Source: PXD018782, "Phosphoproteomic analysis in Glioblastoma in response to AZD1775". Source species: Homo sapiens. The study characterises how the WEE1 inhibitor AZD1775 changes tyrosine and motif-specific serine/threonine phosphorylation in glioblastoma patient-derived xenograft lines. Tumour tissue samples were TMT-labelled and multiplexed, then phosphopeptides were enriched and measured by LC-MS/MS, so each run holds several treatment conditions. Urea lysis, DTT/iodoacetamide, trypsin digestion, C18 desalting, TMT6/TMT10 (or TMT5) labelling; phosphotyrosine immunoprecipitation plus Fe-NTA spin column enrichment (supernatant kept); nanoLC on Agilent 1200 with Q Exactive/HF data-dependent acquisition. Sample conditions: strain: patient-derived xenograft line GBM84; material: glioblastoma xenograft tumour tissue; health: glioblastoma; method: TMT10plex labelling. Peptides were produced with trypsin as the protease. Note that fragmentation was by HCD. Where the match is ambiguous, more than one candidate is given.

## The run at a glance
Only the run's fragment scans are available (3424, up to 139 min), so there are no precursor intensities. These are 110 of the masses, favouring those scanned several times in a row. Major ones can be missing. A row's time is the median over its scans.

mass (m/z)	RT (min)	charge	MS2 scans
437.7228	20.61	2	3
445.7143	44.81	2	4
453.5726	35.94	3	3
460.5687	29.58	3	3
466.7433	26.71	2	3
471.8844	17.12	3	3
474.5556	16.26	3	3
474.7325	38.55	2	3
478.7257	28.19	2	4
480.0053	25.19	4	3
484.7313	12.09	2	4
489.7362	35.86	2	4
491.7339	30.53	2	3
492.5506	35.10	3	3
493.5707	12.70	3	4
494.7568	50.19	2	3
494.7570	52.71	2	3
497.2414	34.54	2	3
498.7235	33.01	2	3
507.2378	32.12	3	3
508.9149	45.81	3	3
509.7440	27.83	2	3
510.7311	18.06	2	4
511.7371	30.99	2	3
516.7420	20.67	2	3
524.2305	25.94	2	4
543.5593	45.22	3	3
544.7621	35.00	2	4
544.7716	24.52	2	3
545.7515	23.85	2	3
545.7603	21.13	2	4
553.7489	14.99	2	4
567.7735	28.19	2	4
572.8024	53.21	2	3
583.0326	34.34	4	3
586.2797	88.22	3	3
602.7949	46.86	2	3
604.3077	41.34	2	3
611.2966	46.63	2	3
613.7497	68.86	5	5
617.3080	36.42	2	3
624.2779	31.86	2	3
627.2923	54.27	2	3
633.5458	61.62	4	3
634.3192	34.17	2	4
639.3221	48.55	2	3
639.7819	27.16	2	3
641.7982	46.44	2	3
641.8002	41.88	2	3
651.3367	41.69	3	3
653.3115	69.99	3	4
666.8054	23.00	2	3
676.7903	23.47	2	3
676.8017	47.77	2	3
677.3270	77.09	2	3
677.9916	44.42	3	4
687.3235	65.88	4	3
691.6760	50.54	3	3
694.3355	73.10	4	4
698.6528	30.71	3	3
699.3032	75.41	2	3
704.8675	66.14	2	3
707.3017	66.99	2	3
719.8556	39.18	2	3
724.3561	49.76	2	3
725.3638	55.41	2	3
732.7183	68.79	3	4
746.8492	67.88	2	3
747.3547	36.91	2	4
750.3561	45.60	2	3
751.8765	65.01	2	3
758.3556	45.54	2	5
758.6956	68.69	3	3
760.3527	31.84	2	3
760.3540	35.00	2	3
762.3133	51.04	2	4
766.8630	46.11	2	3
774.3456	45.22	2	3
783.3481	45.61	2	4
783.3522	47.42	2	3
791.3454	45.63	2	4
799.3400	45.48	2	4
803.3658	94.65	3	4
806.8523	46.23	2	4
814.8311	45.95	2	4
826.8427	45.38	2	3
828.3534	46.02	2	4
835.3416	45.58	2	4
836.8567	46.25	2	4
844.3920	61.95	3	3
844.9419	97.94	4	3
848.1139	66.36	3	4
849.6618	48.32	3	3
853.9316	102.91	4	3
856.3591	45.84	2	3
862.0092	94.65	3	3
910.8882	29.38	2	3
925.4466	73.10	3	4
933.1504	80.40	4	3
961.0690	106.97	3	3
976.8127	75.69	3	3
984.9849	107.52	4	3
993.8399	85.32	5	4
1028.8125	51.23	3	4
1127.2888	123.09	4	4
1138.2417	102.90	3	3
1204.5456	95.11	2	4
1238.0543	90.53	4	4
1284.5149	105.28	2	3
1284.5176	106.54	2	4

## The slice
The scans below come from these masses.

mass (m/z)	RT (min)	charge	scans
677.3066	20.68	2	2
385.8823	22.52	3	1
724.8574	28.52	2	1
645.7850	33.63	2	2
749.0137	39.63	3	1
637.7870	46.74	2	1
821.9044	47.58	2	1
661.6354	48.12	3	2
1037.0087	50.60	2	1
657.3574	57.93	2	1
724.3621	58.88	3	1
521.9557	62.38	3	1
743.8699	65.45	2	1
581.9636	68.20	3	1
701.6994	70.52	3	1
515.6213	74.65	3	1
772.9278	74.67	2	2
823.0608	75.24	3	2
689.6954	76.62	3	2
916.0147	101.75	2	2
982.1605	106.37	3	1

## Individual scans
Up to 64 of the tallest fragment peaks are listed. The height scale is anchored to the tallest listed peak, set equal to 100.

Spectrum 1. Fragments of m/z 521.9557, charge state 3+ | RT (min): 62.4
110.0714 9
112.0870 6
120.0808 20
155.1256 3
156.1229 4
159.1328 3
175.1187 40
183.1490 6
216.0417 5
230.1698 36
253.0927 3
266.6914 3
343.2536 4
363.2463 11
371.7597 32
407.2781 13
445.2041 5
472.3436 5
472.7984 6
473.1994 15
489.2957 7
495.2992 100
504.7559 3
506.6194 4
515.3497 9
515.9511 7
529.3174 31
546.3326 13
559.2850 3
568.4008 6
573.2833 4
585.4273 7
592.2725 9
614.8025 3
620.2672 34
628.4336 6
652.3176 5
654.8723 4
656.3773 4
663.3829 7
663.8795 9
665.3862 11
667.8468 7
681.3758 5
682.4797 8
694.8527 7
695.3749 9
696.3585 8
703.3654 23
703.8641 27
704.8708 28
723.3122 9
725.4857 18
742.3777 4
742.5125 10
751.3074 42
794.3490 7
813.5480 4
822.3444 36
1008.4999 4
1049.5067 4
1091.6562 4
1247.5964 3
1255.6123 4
Annotation: 175.1187 = y1, 266.6914 = y2^2, 742.5125 = y4, 371.7597 = y4^2, 813.5480 = y5, 407.2781 = y5^2, 472.7984 = y6^2, 1091.6562 = y7, 546.3326 = y7^2, 473.1994 = b1, 620.2672 = b2, 751.3074 = b3, 822.3444 = b4, 695.3749 = b7^2, 515.3497 = y2-17, 628.4336 = y3-17, 725.4857 = y4-17, 363.2463 = y4-17^2, 445.2041 = a1, 592.2725 = a2, 723.3122 = a3, 794.3490 = a4, 489.2957 = precursor-98^3, 515.9511 = precursor-18^3, 568.4008 = internal PLK(+229.16), 112.0870 = R-17 immonium, 120.0808 = F immonium, 216.0417 = Y(ph) immonium, 230.1698 = intact tag
Call: (+229.16)-Y(+79.97)FMAPLK(+229.16)R
Match confidence: confident, 99%

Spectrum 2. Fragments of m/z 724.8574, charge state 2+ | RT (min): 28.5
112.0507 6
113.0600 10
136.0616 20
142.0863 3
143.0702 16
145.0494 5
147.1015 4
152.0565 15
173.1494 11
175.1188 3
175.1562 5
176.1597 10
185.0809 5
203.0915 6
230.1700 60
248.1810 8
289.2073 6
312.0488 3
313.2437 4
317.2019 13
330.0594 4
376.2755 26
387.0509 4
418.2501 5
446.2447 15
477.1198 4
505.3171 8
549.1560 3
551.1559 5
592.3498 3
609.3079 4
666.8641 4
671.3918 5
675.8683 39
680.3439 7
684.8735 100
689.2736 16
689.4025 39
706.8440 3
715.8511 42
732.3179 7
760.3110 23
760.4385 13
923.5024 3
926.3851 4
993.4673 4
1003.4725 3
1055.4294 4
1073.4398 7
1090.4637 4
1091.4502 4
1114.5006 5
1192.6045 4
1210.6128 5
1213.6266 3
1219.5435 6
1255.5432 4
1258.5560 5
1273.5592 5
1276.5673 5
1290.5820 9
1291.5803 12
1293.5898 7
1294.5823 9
Annotation: 376.2755 = y1, 505.3171 = y2, 592.3498 = y3, 689.4025 = y4, 760.4385 = y5, 1003.4725 = y6, 317.2019 = b1, 446.2447 = b2, 689.2736 = b3, 760.3110 = b4, 1073.4398 = b7, 671.3918 = y4-18, 1114.5006 = y7-18, 926.3851 = b6-18, 1055.4294 = b7-18, 289.2073 = a1, 418.2501 = a2, 732.3179 = a4, 675.8683 = precursor-98^2, 715.8511 = precursor-18^2, 230.1700 = intact tag
Call: (+229.16)-SEY(+79.97)APSEK(+229.16)
Match confidence: confident, 99%

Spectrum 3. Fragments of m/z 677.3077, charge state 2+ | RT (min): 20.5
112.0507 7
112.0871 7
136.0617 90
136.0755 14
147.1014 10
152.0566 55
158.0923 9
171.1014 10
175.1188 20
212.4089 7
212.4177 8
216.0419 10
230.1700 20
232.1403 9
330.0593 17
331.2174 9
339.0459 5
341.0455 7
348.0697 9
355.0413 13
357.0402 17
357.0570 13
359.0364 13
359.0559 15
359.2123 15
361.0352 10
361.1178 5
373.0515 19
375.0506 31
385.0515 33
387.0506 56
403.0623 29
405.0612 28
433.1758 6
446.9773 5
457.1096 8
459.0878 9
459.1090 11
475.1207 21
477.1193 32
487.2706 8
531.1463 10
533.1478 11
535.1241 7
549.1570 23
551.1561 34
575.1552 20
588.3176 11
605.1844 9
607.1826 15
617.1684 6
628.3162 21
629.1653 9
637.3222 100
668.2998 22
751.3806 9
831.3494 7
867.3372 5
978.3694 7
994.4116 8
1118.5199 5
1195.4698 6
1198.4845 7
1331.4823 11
Annotation: 175.1188 = y1, 232.1403 = y2, 867.3372 = y6, 359.2123 = b1, 487.2706 = b2, 588.3176 = b3, 831.3494 = b4, 994.4116 = b5, 158.0923 = y1-17, 978.3694 = y7-17, 331.2174 = a1, 628.3162 = precursor-98^2, 668.2998 = precursor-18^2, 112.0871 = R-17 immonium, 136.0755 = Y immonium, 216.0419 = Y(ph) immonium, 230.1700 = intact tag
Call: (+229.16)-EQTY(+79.97)YQGR
Match confidence: possible, 50%
Competing matches: (+229.16)-EQTYY(+79.97)QGR (possible, 50%)
Positional isomers that this scan does not fully resolve.

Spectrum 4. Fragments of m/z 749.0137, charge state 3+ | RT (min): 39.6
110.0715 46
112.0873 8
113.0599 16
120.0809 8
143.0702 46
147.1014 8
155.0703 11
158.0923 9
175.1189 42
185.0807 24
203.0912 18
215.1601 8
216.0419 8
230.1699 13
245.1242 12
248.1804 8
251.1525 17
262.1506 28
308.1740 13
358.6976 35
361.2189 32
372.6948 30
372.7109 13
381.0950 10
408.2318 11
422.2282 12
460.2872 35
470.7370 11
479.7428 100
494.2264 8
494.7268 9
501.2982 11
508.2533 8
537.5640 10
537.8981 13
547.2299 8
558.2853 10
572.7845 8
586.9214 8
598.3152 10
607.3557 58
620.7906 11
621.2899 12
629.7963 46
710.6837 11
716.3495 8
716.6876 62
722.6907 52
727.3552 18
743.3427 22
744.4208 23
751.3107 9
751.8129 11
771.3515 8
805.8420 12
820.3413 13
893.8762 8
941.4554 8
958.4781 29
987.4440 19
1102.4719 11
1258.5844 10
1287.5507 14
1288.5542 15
Annotation: 175.1189 = y1, 262.1506 = y2, 361.2189 = y3, 460.2872 = y4, 607.3557 = y5, 744.4208 = y6, 372.7109 = y6^2, 987.4440 = y7, 494.2264 = y7^2, 1102.4719 = y8, 1287.5507 = y10, 501.2982 = b2, 251.1525 = b2^2, 308.1740 = b3^2, 372.6948 = b4^2, 422.2282 = b5^2, 958.4781 = b6, 479.7428 = b6^2, 508.2533 = b7^2, 1258.5844 = b9, 629.7963 = b9^2, 751.3107 = b10^2, 158.0923 = y1-17, 245.1242 = y2-17, 598.3152 = b3-17, 727.3552 = b4-17, 941.4554 = b6-17, 470.7370 = b6-18^2, 620.7906 = b9-18^2, 716.3495 = precursor-98^3, 743.3427 = precursor-17^3, 381.0950 = internal Y(+79.97)H, 110.0715 = H immonium, 112.0873 = R-17 immonium, 120.0809 = F immonium, 216.0419 = Y(ph) immonium, 230.1699 = intact tag, 494.7268 = y7^2 13C, 621.2899 = b9-18^2 13C, 751.8129 = b10^2 13C, 1288.5542 = y10 13C
Call: (+229.16)-RDNEVDGQDY(+79.97)HFVVSR
Match confidence: confident, 99%

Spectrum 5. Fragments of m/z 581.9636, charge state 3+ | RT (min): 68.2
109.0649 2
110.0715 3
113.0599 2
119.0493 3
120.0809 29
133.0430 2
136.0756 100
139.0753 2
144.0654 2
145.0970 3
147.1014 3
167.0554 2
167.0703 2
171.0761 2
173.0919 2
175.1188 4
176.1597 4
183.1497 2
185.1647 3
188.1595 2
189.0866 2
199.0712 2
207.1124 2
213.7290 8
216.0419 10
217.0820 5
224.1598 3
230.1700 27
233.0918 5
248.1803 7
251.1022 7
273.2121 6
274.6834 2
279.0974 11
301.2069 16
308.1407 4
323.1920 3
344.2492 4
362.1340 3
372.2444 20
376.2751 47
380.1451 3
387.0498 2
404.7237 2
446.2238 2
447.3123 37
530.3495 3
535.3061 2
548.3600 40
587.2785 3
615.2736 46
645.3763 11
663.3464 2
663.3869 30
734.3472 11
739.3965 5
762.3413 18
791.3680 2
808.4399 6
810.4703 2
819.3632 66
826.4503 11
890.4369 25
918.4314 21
Annotation: 376.2751 = y1, 447.3123 = y2, 224.1598 = y2^2, 548.3600 = y3, 274.6834 = y3^2, 663.3869 = y4, 826.4503 = y5, 301.2069 = b1, 372.2444 = b2, 615.2736 = b3, 762.3413 = b4, 819.3632 = b5, 918.4314 = b6, 530.3495 = y3-18, 645.3763 = y4-18, 323.1920 = y4-18^2, 808.4399 = y5-18, 404.7237 = y5-18^2, 273.2121 = a1, 344.2492 = a2, 587.2785 = a3, 734.3472 = a4, 791.3680 = a5, 890.4369 = a6, 145.0970 = internal TA-28, 173.0919 = internal TA, 189.0866 = internal DT-28, 199.0712 = internal DT-18, 217.0820 = internal DT, 251.1022 = internal YD-28, 279.0974 = internal YD, 362.1340 = internal YDT-18, 380.1451 = internal YDT, 120.0809 = F immonium, 136.0756 = Y immonium, 216.0419 = Y(ph) immonium, 230.1700 = intact tag
Call: (+229.16)-AAY(+79.97)FGVYDTAK(+229.16)
Match confidence: confident, 99%

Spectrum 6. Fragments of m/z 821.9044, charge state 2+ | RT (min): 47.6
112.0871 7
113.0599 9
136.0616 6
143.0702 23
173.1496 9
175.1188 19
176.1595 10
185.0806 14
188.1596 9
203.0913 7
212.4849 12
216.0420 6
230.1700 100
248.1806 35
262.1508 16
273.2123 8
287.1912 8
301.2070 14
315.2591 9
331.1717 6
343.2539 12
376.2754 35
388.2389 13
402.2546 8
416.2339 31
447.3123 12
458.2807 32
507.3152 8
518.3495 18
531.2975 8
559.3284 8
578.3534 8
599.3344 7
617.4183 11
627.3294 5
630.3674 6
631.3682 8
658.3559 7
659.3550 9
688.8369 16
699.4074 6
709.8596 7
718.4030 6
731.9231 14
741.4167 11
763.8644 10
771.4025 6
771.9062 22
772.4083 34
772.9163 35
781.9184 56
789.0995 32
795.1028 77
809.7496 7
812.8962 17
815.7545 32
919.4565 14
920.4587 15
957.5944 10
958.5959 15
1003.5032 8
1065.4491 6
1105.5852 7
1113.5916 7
Annotation: 376.2754 = y1, 507.3152 = y2, 578.3534 = y3, 741.4167 = y4, 301.2070 = b1, 402.2546 = b2, 531.2975 = b3, 659.3550 = b4, 1065.4491 = b6, 273.2123 = a1, 772.9163 = precursor-98^2, 812.8962 = precursor-18^2, 216.0420 = Y(ph) immonium, 230.1700 = intact tag
Call: (+229.16)-ATEQY(+79.97)YAMK(+229.16)
Match confidence: probable, 95%

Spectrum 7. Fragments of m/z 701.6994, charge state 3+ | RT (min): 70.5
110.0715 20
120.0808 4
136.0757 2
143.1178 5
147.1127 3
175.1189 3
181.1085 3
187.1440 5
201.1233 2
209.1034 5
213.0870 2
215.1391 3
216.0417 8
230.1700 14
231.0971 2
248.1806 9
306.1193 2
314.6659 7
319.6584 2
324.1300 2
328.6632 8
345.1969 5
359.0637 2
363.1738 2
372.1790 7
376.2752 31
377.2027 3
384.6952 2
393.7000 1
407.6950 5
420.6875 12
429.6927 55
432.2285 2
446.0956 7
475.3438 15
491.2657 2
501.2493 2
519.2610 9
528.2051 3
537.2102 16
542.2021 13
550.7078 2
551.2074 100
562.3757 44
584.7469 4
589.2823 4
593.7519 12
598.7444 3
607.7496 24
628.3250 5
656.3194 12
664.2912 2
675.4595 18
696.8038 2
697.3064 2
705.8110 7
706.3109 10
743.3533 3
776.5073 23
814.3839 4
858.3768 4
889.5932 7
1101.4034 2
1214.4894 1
Annotation: 376.2752 = y1, 475.3438 = y2, 562.3757 = y3, 675.4595 = y4, 776.5073 = y5, 889.5932 = y6, 345.1969 = b1, 432.2285 = b2, 519.2610 = b3, 656.3194 = b4, 328.6632 = b4^2, 743.3533 = b5, 372.1790 = b5^2, 858.3768 = b6, 429.6927 = b6^2, 1101.4034 = b7, 551.2074 = b7^2, 1214.4894 = b8, 607.7496 = b8^2, 664.2912 = b9^2, 501.2493 = b3-18, 319.6584 = b4-18^2, 363.1738 = b5-18^2, 420.6875 = b6-18^2, 542.2021 = b7-18^2, 598.7444 = b8-18^2, 705.8110 = b10-18^2, 491.2657 = a3, 628.3250 = a4, 187.1440 = internal LT-28, 201.1233 = internal IS, 215.1391 = internal LT, 359.0637 = internal DY(+79.97), 446.0956 = internal SDY(+79.97), 110.0715 = H immonium, 136.0757 = Y immonium, 216.0417 = Y(ph) immonium, 230.1700 = intact tag, 706.3109 = b10-18^2 13C
Call: (+229.16)-DSSHSDY(+79.97)LLTISVK(+229.16)
Match confidence: confident, 99%

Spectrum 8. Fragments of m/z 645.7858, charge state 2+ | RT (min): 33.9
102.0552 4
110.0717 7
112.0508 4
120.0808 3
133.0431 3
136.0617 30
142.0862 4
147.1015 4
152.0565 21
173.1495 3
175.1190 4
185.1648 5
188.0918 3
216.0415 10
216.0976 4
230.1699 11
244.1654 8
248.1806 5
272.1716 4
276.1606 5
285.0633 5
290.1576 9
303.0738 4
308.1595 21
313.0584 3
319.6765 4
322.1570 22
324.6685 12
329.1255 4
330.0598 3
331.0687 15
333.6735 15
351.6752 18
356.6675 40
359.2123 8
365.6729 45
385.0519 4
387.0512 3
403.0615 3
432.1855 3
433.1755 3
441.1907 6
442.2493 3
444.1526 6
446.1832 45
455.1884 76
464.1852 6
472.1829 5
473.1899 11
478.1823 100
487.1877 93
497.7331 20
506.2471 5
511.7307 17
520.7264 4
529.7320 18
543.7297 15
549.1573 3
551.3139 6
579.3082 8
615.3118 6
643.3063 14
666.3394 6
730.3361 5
Annotation: 359.2123 = b1, 506.2471 = b2, 643.3063 = b3, 730.3361 = b4, 365.6729 = b4^2, 487.1877 = b5^2, 543.7297 = b6^2, 442.2493 = b2-64, 579.3082 = b3-64, 666.3394 = b4-64, 356.6675 = b4-18^2, 478.1823 = b5-18^2, 615.3118 = a3, 444.1526 = internal SY(+79.97)L, 102.0552 = E immonium, 110.0717 = H immonium, 216.0415 = Y(ph) immonium, 230.1699 = intact tag
Call: (+229.16)-EM(+15.99)HSY(+79.97)LVS
Match confidence: confident, 98%

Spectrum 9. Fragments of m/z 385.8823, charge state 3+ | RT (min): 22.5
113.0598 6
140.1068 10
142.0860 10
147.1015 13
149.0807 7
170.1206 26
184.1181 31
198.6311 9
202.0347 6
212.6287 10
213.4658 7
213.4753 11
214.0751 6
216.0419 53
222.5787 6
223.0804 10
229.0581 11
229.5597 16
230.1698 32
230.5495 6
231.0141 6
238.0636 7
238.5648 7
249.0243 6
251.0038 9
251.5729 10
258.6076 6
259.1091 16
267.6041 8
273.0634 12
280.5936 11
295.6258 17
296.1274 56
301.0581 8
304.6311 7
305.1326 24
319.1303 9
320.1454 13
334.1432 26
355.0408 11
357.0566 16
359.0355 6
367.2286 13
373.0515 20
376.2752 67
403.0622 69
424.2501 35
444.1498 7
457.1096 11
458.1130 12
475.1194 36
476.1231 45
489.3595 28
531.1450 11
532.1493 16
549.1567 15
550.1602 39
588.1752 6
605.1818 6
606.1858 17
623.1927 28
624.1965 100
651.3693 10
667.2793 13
Annotation: 376.2752 = y1, 489.3595 = y2, 667.2793 = b5, 230.1698 = intact tag
Call: (+42.01)-M(+15.99)SLNYIK(+229.16)
Match confidence: probable, 85%

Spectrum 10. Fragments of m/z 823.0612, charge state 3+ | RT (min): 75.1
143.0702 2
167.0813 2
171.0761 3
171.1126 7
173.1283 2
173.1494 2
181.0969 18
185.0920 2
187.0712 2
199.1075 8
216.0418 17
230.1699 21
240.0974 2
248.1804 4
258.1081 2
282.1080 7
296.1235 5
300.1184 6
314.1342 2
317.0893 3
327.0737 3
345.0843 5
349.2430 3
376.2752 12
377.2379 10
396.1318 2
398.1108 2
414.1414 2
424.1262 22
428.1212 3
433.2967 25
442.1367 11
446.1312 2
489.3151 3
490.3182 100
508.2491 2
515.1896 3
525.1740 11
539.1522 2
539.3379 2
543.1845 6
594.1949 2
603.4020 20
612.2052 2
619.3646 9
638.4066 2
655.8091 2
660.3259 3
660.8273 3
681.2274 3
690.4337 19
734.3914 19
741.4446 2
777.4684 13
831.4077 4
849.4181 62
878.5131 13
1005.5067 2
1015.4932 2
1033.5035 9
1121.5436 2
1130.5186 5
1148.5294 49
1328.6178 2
Annotation: 376.2752 = y1, 433.2967 = y2, 603.4020 = y4, 690.4337 = y5, 777.4684 = y6, 878.5131 = y7, 1121.5436 = y8, 660.3259 = y10^2, 377.2379 = b1, 490.3182 = b2, 619.3646 = b3, 734.3914 = b4, 849.4181 = b5, 1033.5035 = b7, 1148.5294 = b8, 831.4077 = b5-18, 1015.4932 = b7-18, 1130.5186 = b8-18, 1328.6178 = b10-18, 349.2430 = a1, 1005.5067 = a7, 167.0813 = internal PS-18, 171.1126 = internal LG, 181.0969 = internal PT-18, 185.0920 = internal PS, 199.1075 = internal PT, 282.1080 = internal DPS-18, 296.1235 = internal DPT-18, 300.1184 = internal DPS, 314.1342 = internal DPT, 317.0893 = internal TY(+79.97)-28, 327.0737 = internal TY(+79.97)-18, 345.0843 = internal TY(+79.97), 424.1262 = internal PTY(+79.97)-18, 428.1212 = internal TY(+79.97)T-18, 442.1367 = internal PTY(+79.97), 446.1312 = internal TY(+79.97)T, 543.1845 = internal PTY(+79.97)T, 216.0418 = Y(ph) immonium, 230.1699 = intact tag, 660.8273 = y10^2 13C
Call: (+229.16)-FLEDDPSDPTY(+79.97)TSSLGGK(+229.16)
Match confidence: probable, 95%

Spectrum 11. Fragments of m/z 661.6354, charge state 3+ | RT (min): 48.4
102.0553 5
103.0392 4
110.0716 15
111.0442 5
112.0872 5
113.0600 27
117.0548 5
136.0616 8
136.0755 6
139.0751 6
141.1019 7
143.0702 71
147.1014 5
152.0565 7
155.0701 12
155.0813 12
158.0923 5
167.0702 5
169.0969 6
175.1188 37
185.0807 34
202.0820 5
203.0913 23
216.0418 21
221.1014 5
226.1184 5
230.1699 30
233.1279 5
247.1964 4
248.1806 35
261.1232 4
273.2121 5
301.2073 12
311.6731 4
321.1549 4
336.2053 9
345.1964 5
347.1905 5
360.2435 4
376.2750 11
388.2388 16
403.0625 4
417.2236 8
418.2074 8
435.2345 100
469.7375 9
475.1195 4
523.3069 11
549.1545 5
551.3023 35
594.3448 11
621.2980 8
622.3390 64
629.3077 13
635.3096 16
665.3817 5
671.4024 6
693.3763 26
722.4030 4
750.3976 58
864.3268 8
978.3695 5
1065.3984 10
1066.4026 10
Annotation: 175.1188 = y1, 435.2345 = y3, 621.2980 = y5, 864.3268 = y6, 978.3695 = y7, 1065.3984 = y8, 301.2073 = b1, 388.2388 = b2, 551.3023 = b3, 622.3390 = b4, 693.3763 = b5, 750.3976 = b6, 158.0923 = y1-17, 321.1549 = y2-17, 417.2236 = y3-18, 418.2074 = y3-17, 273.2121 = a1, 360.2435 = a2, 523.3069 = a3, 594.3448 = a4, 665.3817 = a5, 722.4030 = a6, 141.1019 = internal PA-28, 155.0813 = internal GP, 169.0969 = internal PA, 202.0820 = internal SN, 226.1184 = internal AGP, 233.1279 = internal PY-28, 261.1232 = internal PY, 112.0872 = R-17 immonium, 136.0755 = Y immonium, 216.0418 = Y(ph) immonium, 230.1699 = intact tag, 1066.4026 = y8 13C
Call: (+229.16)-ASYAAGPASNY(+79.97)ADPYR
Match confidence: confident, 99%

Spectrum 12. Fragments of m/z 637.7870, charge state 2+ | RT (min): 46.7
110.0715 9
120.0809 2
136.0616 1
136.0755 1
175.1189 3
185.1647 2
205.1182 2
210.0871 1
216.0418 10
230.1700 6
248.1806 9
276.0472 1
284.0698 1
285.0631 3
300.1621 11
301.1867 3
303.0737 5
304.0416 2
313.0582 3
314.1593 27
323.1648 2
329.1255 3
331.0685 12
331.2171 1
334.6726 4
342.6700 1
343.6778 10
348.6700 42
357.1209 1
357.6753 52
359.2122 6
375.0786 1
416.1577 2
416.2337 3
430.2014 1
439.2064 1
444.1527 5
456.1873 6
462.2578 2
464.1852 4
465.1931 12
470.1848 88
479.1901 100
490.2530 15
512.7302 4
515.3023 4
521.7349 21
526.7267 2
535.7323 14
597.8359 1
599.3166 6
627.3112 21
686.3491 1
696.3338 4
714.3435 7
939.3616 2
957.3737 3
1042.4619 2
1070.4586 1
Compared with scan 8, this peptide measures about 16.00 Da lighter. Recurring here: that scan's b1. Shifted by that mass, divided by the ion's charge: scan 8's b2 to 490.2530, b3 to 627.3112, b4 to 714.3435, b4^2 to 357.6753, b5^2 to 479.1901.
Annotation: 205.1182 = y2, 359.2122 = b1, 490.2530 = b2, 627.3112 = b3, 714.3435 = b4, 357.6753 = b4^2, 957.3737 = b5, 479.1901 = b5^2, 1070.4586 = b6, 535.7323 = b6^2, 696.3338 = b4-18, 348.6700 = b4-18^2, 939.3616 = b5-18, 470.1848 = b5-18^2, 526.7267 = b6-18^2, 331.2171 = a1, 462.2578 = a2, 599.3166 = a3, 686.3491 = a4, 1042.4619 = a6, 303.0737 = internal SY(+79.97)-28, 313.0582 = internal SY(+79.97)-18, 329.1255 = internal Y(+79.97)L-28, 331.0685 = internal SY(+79.97), 357.1209 = internal Y(+79.97)L, 444.1527 = internal SY(+79.97)L, 456.1873 = internal Y(+79.97)LV, 110.0715 = H immonium, 136.0755 = Y immonium, 216.0418 = Y(ph) immonium, 230.1700 = intact tag
Call: (+229.16)-EMHSY(+79.97)LVS
Match confidence: probable, 95%

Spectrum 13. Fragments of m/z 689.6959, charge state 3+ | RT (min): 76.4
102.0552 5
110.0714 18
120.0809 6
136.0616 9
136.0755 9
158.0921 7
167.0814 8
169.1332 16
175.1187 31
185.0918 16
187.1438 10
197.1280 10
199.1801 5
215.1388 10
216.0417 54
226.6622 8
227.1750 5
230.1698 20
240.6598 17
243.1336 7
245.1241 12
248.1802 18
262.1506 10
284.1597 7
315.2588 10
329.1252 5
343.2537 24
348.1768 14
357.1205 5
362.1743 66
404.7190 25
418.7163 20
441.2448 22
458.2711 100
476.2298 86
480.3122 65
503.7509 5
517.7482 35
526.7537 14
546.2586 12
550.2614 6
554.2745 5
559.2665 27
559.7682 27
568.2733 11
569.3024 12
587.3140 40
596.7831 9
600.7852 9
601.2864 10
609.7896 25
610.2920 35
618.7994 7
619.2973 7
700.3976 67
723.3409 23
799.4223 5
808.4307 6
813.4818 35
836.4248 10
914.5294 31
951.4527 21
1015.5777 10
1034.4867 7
Annotation: 175.1187 = y1, 262.1506 = y2, 458.2711 = y4, 587.3140 = y5, 700.3976 = y6, 813.4818 = y7, 914.5294 = y8, 1015.5777 = y9, 343.2537 = b1, 480.3122 = b2, 240.6598 = b2^2, 723.3409 = b3, 362.1743 = b3^2, 836.4248 = b4, 418.7163 = b4^2, 951.4527 = b5, 476.2298 = b5^2, 526.7537 = b6^2, 158.0921 = y1-17, 245.1241 = y2-17, 441.2448 = y4-17, 569.3024 = y5-18, 1034.4867 = b6-18, 517.7482 = b6-18^2, 568.2733 = b7-18^2, 618.7994 = b8-18^2, 315.2588 = a1, 808.4307 = a4, 169.1332 = internal PV-28, 187.1438 = internal TL-28, 197.1280 = internal PV, 199.1801 = internal LI-28, 215.1388 = internal TL, 227.1750 = internal LI, 243.1336 = internal IE, 284.1597 = internal PVS, 329.1252 = internal Y(+79.97)L-28, 357.1205 = internal Y(+79.97)L, 102.0552 = E immonium, 110.0714 = H immonium, 136.0755 = Y immonium, 216.0417 = Y(ph) immonium, 230.1698 = intact tag, 619.2973 = b8-18^2 13C
Call: (+229.16)-IHY(+79.97)LDTTTLIEPVSR
Match confidence: confident, 99%

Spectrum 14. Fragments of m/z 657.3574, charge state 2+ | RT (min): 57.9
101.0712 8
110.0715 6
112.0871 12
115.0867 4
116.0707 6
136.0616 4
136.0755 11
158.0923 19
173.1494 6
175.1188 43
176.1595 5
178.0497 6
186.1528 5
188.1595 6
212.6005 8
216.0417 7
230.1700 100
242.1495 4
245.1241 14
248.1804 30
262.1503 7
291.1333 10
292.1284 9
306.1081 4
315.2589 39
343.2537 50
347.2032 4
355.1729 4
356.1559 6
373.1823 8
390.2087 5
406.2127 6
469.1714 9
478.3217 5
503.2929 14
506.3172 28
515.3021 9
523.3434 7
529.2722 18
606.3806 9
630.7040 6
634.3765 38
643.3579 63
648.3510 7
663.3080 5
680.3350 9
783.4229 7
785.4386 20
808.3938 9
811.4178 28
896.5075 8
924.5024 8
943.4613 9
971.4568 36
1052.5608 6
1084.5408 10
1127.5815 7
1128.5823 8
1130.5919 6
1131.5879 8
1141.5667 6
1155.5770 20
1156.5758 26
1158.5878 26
Annotation: none made
Call: not identified

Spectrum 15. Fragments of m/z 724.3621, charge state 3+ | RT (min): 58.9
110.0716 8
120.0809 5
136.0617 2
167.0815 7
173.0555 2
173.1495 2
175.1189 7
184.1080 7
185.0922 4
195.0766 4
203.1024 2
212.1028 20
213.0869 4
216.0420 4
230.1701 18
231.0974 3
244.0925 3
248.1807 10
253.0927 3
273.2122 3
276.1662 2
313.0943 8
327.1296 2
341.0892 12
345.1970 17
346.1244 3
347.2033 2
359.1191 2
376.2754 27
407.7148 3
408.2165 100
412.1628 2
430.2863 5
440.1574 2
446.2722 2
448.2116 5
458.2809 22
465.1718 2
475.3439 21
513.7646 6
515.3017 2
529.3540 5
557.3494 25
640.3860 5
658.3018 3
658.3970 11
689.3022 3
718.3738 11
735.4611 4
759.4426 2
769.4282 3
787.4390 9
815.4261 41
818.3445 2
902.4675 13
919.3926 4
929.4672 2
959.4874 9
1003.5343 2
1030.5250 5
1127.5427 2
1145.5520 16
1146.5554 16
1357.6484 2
Annotation: 376.2754 = y1, 475.3439 = y2, 718.3738 = y3, 815.4261 = y4, 408.2165 = y4^2, 929.4672 = y5, 513.7646 = y6^2, 345.1970 = b1, 458.2809 = b2, 557.3494 = b3, 658.3970 = b4, 787.4390 = b5, 902.4675 = b6, 959.4874 = b7, 1030.5250 = b8, 1145.5520 = b9, 640.3860 = b4-18, 769.4282 = b5-18, 1127.5427 = b9-18, 430.2863 = a2, 529.3540 = a3, 759.4426 = a5, 173.0555 = internal DG, 184.1080 = internal PN-28, 185.0922 = internal DP-28, 203.1024 = internal TE-28, 212.1028 = internal PN, 213.0869 = internal DP, 231.0974 = internal TE, 244.0925 = internal DGA, 313.0943 = internal PY(+79.97)-28, 327.1296 = internal DPN, 341.0892 = internal PY(+79.97), 346.1244 = internal TED, 359.1191 = internal DGAD, 440.1574 = internal PY(+79.97)V, 216.0420 = Y(ph) immonium, 230.1701 = intact tag, 1146.5554 = b9 13C
Call: (+229.16)-DLVTEDGADPNPY(+79.97)VK(+229.16)
Match confidence: confident, 99%

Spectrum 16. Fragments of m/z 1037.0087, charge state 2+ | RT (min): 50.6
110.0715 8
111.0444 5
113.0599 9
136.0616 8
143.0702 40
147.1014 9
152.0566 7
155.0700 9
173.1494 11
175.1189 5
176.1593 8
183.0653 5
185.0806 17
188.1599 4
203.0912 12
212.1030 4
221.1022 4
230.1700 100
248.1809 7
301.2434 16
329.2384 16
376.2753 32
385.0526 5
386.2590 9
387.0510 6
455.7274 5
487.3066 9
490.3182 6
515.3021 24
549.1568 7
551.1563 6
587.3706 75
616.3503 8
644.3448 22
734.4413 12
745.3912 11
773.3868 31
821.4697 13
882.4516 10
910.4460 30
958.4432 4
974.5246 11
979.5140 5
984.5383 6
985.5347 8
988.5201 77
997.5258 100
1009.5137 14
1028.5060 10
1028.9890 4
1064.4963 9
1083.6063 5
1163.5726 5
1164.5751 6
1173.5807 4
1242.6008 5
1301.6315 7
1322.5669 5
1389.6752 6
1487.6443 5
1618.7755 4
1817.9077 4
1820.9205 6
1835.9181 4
Annotation: 376.2753 = y1, 490.3182 = y2, 587.3706 = y3, 734.4413 = y4, 821.4697 = y5, 1064.4963 = y6, 1163.5726 = y7, 329.2384 = b1, 386.2590 = b2, 515.3021 = b3, 644.3448 = b4, 773.3868 = b5, 910.4460 = b6, 455.7274 = b6^2, 1009.5137 = b7, 301.2434 = a1, 487.3066 = a3, 616.3503 = a4, 745.3912 = a5, 882.4516 = a6, 110.0715 = H immonium, 230.1700 = intact tag, 1164.5751 = y7 13C
Call: (+229.16)-VGEEEHVY(+79.97)SFPNK(+229.16)
Match confidence: confident, 99%

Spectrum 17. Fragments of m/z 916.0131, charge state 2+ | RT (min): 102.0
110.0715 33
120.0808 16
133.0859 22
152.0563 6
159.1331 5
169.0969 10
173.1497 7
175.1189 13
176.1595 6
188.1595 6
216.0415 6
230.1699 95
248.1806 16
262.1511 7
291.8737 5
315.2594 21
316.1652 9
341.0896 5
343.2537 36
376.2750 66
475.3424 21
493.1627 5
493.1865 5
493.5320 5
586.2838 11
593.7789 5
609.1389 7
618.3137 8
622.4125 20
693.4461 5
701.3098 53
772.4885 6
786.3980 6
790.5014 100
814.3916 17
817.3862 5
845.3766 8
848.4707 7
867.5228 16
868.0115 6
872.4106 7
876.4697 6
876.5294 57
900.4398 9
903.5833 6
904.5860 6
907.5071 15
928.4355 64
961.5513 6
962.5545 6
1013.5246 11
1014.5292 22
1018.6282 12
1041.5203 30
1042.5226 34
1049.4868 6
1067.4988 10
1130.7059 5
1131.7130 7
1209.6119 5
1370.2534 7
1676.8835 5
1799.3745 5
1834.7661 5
Annotation: 376.2750 = y1, 475.3424 = y2, 622.4125 = y3, 693.4461 = y4, 790.5014 = y5, 903.5833 = y6, 1130.7059 = y8, 343.2537 = b1, 586.2838 = b2, 701.3098 = b3, 814.3916 = b4, 928.4355 = b5, 1041.5203 = b6, 1209.6119 = b8, 315.2594 = a1, 786.3980 = a4, 900.4398 = a5, 1013.5246 = a6, 907.5071 = precursor-17^2, 169.0969 = internal PA, 316.1652 = internal PAF, 120.0808 = F immonium, 216.0415 = Y(ph) immonium, 230.1699 = intact tag, 904.5860 = y6 13C, 1042.5226 = b6 13C
Call: (+229.16)-IY(+79.97)DLNIPAFVK(+229.16)
Match confidence: confident, 99%

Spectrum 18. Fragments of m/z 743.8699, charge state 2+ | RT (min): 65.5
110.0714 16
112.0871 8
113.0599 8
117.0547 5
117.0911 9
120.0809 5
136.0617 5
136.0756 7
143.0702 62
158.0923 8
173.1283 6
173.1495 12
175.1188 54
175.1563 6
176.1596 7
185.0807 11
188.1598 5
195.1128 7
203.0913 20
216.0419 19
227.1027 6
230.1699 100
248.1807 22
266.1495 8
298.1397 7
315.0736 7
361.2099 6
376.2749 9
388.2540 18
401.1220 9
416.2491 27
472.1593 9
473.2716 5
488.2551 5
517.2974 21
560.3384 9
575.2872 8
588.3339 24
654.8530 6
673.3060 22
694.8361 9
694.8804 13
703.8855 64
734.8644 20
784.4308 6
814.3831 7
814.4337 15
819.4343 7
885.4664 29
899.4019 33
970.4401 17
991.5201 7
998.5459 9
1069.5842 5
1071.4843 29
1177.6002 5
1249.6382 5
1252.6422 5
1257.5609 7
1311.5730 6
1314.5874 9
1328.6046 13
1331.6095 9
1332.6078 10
Annotation: 175.1188 = y1, 673.3060 = y5, 899.4019 = y7, 970.4401 = y8, 1071.4843 = y9, 416.2491 = b1, 517.2974 = b2, 588.3339 = b3, 814.4337 = b5, 885.4664 = b6, 998.5459 = b7, 1069.5842 = b8, 158.0923 = y1-17, 401.1220 = y2-17, 472.1593 = y3-17, 388.2540 = a1, 560.3384 = a3, 694.8804 = precursor-98^2, 734.8644 = precursor-18^2, 298.1397 = internal APE, 112.0871 = R-17 immonium, 136.0756 = Y immonium, 216.0419 = Y(ph) immonium, 230.1699 = intact tag
Call: (+229.16)-WTAPEAIAY(+79.97)R
Match confidence: confident, 99%

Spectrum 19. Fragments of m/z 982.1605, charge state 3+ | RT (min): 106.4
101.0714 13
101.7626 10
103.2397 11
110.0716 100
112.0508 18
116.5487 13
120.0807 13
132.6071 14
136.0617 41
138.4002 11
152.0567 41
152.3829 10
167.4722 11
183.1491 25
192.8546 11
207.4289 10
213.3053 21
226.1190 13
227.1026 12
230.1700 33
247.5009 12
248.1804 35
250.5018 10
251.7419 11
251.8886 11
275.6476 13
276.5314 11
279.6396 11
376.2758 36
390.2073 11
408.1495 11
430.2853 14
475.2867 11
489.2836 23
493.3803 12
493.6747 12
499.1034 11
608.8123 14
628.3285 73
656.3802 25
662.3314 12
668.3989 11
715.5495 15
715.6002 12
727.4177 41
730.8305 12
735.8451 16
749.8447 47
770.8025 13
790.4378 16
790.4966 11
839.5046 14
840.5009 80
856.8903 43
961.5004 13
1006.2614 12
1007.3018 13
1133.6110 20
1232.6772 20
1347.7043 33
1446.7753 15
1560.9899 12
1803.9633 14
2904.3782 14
Annotation: 390.2073 = y4, 790.4378 = y8, 1133.6110 = y11, 1232.6772 = y12, 1347.7043 = y13, 1446.7753 = y14, 430.2853 = b2, 656.3802 = b4, 727.4177 = b5, 840.5009 = b6, 628.3285 = b9^2, 749.8447 = b10^2, 856.8903 = b12^2, 227.1026 = internal PE, 110.0716 = H immonium, 230.1700 = intact tag
Call: (+229.16)-VTPEALHYDY(+79.97)VDVETLTSIVSAGR
Match confidence: probable, 95%
Competing matches: (+229.16)-VTPEALHY(+79.97)DYVDVETLTSIVSAGR (unlikely, 5%)
Positional isomers that this scan does not fully resolve.

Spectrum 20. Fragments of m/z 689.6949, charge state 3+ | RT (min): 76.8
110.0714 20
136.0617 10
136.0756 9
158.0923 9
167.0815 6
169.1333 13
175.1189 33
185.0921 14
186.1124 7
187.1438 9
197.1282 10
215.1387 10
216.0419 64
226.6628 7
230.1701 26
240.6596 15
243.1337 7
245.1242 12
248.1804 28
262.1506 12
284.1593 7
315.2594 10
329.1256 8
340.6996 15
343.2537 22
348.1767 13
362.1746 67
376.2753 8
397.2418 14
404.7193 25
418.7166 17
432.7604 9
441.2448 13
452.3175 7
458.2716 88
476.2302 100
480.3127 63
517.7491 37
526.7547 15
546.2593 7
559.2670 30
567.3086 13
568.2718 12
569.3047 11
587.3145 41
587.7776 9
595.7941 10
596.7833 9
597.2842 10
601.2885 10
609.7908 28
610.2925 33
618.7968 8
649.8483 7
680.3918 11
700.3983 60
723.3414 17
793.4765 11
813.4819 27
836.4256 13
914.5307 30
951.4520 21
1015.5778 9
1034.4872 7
The same precursor as scan 13 and at about the same time. The peaks in common include that scan's y1, y2, y4, y5, y6, y7, y8 and y9.
Annotation: 175.1189 = y1, 262.1506 = y2, 458.2716 = y4, 587.3145 = y5, 700.3983 = y6, 813.4819 = y7, 914.5307 = y8, 1015.5778 = y9, 343.2537 = b1, 480.3127 = b2, 240.6596 = b2^2, 723.3414 = b3, 362.1746 = b3^2, 836.4256 = b4, 418.7166 = b4^2, 951.4520 = b5, 476.2302 = b5^2, 526.7547 = b6^2, 158.0923 = y1-17, 245.1242 = y2-17, 441.2448 = y4-17, 569.3047 = y5-18, 1034.4872 = b6-18, 517.7491 = b6-18^2, 568.2718 = b7-18^2, 618.7968 = b8-18^2, 315.2594 = a1, 452.3175 = a2, 169.1333 = internal PV-28, 187.1438 = internal TL-28, 197.1282 = internal PV, 215.1387 = internal TL, 243.1337 = internal IE, 284.1593 = internal PVS, 110.0714 = H immonium, 136.0756 = Y immonium, 216.0419 = Y(ph) immonium, 230.1701 = intact tag
Call: (+229.16)-IHY(+79.97)LDTTTLIEPVSR
Match confidence: confident, 99%

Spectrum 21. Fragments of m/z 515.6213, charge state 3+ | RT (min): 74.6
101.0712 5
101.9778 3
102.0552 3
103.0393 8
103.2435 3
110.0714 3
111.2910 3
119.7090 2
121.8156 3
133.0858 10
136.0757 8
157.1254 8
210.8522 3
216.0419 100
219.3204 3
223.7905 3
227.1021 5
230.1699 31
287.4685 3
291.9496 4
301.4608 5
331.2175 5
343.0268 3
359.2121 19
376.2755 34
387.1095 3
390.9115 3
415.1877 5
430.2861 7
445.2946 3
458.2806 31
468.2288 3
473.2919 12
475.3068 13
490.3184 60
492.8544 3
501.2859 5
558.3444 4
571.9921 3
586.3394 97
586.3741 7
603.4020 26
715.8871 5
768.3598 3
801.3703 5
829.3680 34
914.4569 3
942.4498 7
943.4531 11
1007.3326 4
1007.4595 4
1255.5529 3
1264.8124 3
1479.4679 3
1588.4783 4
Annotation: 376.2755 = y1, 490.3184 = y2, 603.4020 = y3, 359.2121 = b1, 458.2806 = b2, 586.3394 = b3, 829.3680 = b4, 942.4498 = b5, 473.2919 = y2-17, 586.3741 = y3-17, 331.2175 = a1, 430.2861 = a2, 558.3444 = a3, 801.3703 = a4, 914.4569 = a5, 101.0712 = Q immonium, 102.0552 = E immonium, 136.0757 = Y immonium, 216.0419 = Y(ph) immonium, 230.1699 = intact tag
Call: (+229.16)-EVQY(+79.97)LLNK(+229.16)
Match confidence: confident, 99%

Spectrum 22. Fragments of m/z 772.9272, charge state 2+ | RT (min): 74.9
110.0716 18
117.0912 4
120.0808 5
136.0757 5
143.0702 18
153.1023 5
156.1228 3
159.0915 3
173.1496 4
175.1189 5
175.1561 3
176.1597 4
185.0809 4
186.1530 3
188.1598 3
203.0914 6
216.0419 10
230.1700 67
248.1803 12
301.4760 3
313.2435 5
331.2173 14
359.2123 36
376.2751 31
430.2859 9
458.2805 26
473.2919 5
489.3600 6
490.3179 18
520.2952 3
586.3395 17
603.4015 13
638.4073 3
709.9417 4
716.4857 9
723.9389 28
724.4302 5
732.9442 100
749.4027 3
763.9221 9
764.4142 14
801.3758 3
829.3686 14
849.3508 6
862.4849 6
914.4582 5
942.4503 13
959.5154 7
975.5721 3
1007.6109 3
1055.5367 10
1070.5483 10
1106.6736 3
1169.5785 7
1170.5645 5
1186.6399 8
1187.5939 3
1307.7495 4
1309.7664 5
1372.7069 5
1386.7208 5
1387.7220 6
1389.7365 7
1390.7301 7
Same neutral mass as scan 21, in a different charge state and at about the same time. Recurring here: scan 21's b1, b2, b3, b4, b5, y1, y2 and y3.
Annotation: 376.2751 = y1, 490.3179 = y2, 603.4015 = y3, 716.4857 = y4, 959.5154 = y5, 1186.6399 = y7, 359.2123 = b1, 458.2805 = b2, 586.3395 = b3, 829.3686 = b4, 942.4503 = b5, 1055.5367 = b6, 1169.5785 = b7, 473.2919 = y2-17, 1070.5483 = y6-17, 331.2173 = a1, 430.2859 = a2, 801.3758 = a4, 914.4582 = a5, 723.9389 = precursor-98^2, 763.9221 = precursor-18^2, 764.4142 = precursor-17^2, 136.0757 = Y immonium, 216.0419 = Y(ph) immonium, 230.1700 = intact tag
Call: (+229.16)-EVQY(+79.97)LLNK(+229.16)
Match confidence: confident, 99%

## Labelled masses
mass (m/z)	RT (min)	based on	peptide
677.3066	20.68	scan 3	(+229.16)-EQTY(+79.97)YQGR (site uncertain)
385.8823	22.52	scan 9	(+42.01)-M(+15.99)SLNYIK(+229.16)
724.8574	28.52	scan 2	(+229.16)-SEY(+79.97)APSEK(+229.16)
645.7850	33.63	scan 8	(+229.16)-EM(+15.99)HSY(+79.97)LVS
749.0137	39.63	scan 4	(+229.16)-RDNEVDGQDY(+79.97)HFVVSR
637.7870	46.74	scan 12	(+229.16)-EMHSY(+79.97)LVS
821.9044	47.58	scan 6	(+229.16)-ATEQY(+79.97)YAMK(+229.16)
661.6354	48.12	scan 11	(+229.16)-ASYAAGPASNY(+79.97)ADPYR
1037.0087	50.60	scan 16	(+229.16)-VGEEEHVY(+79.97)SFPNK(+229.16)
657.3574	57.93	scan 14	unknown
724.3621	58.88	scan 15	(+229.16)-DLVTEDGADPNPY(+79.97)VK(+229.16)
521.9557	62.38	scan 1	(+229.16)-Y(+79.97)FMAPLK(+229.16)R
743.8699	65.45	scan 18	(+229.16)-WTAPEAIAY(+79.97)R
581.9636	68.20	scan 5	(+229.16)-AAY(+79.97)FGVYDTAK(+229.16)
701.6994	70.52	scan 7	(+229.16)-DSSHSDY(+79.97)LLTISVK(+229.16)
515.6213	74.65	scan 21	(+229.16)-EVQY(+79.97)LLNK(+229.16)
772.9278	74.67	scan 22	(+229.16)-EVQY(+79.97)LLNK(+229.16)
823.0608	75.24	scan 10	(+229.16)-FLEDDPSDPTY(+79.97)TSSLGGK(+229.16)
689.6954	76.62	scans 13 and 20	(+229.16)-IHY(+79.97)LDTTTLIEPVSR
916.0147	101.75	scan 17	(+229.16)-IY(+79.97)DLNIPAFVK(+229.16)
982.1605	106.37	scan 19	(+229.16)-VTPEALHYDY(+79.97)VDVETLTSIVSAGR (site uncertain)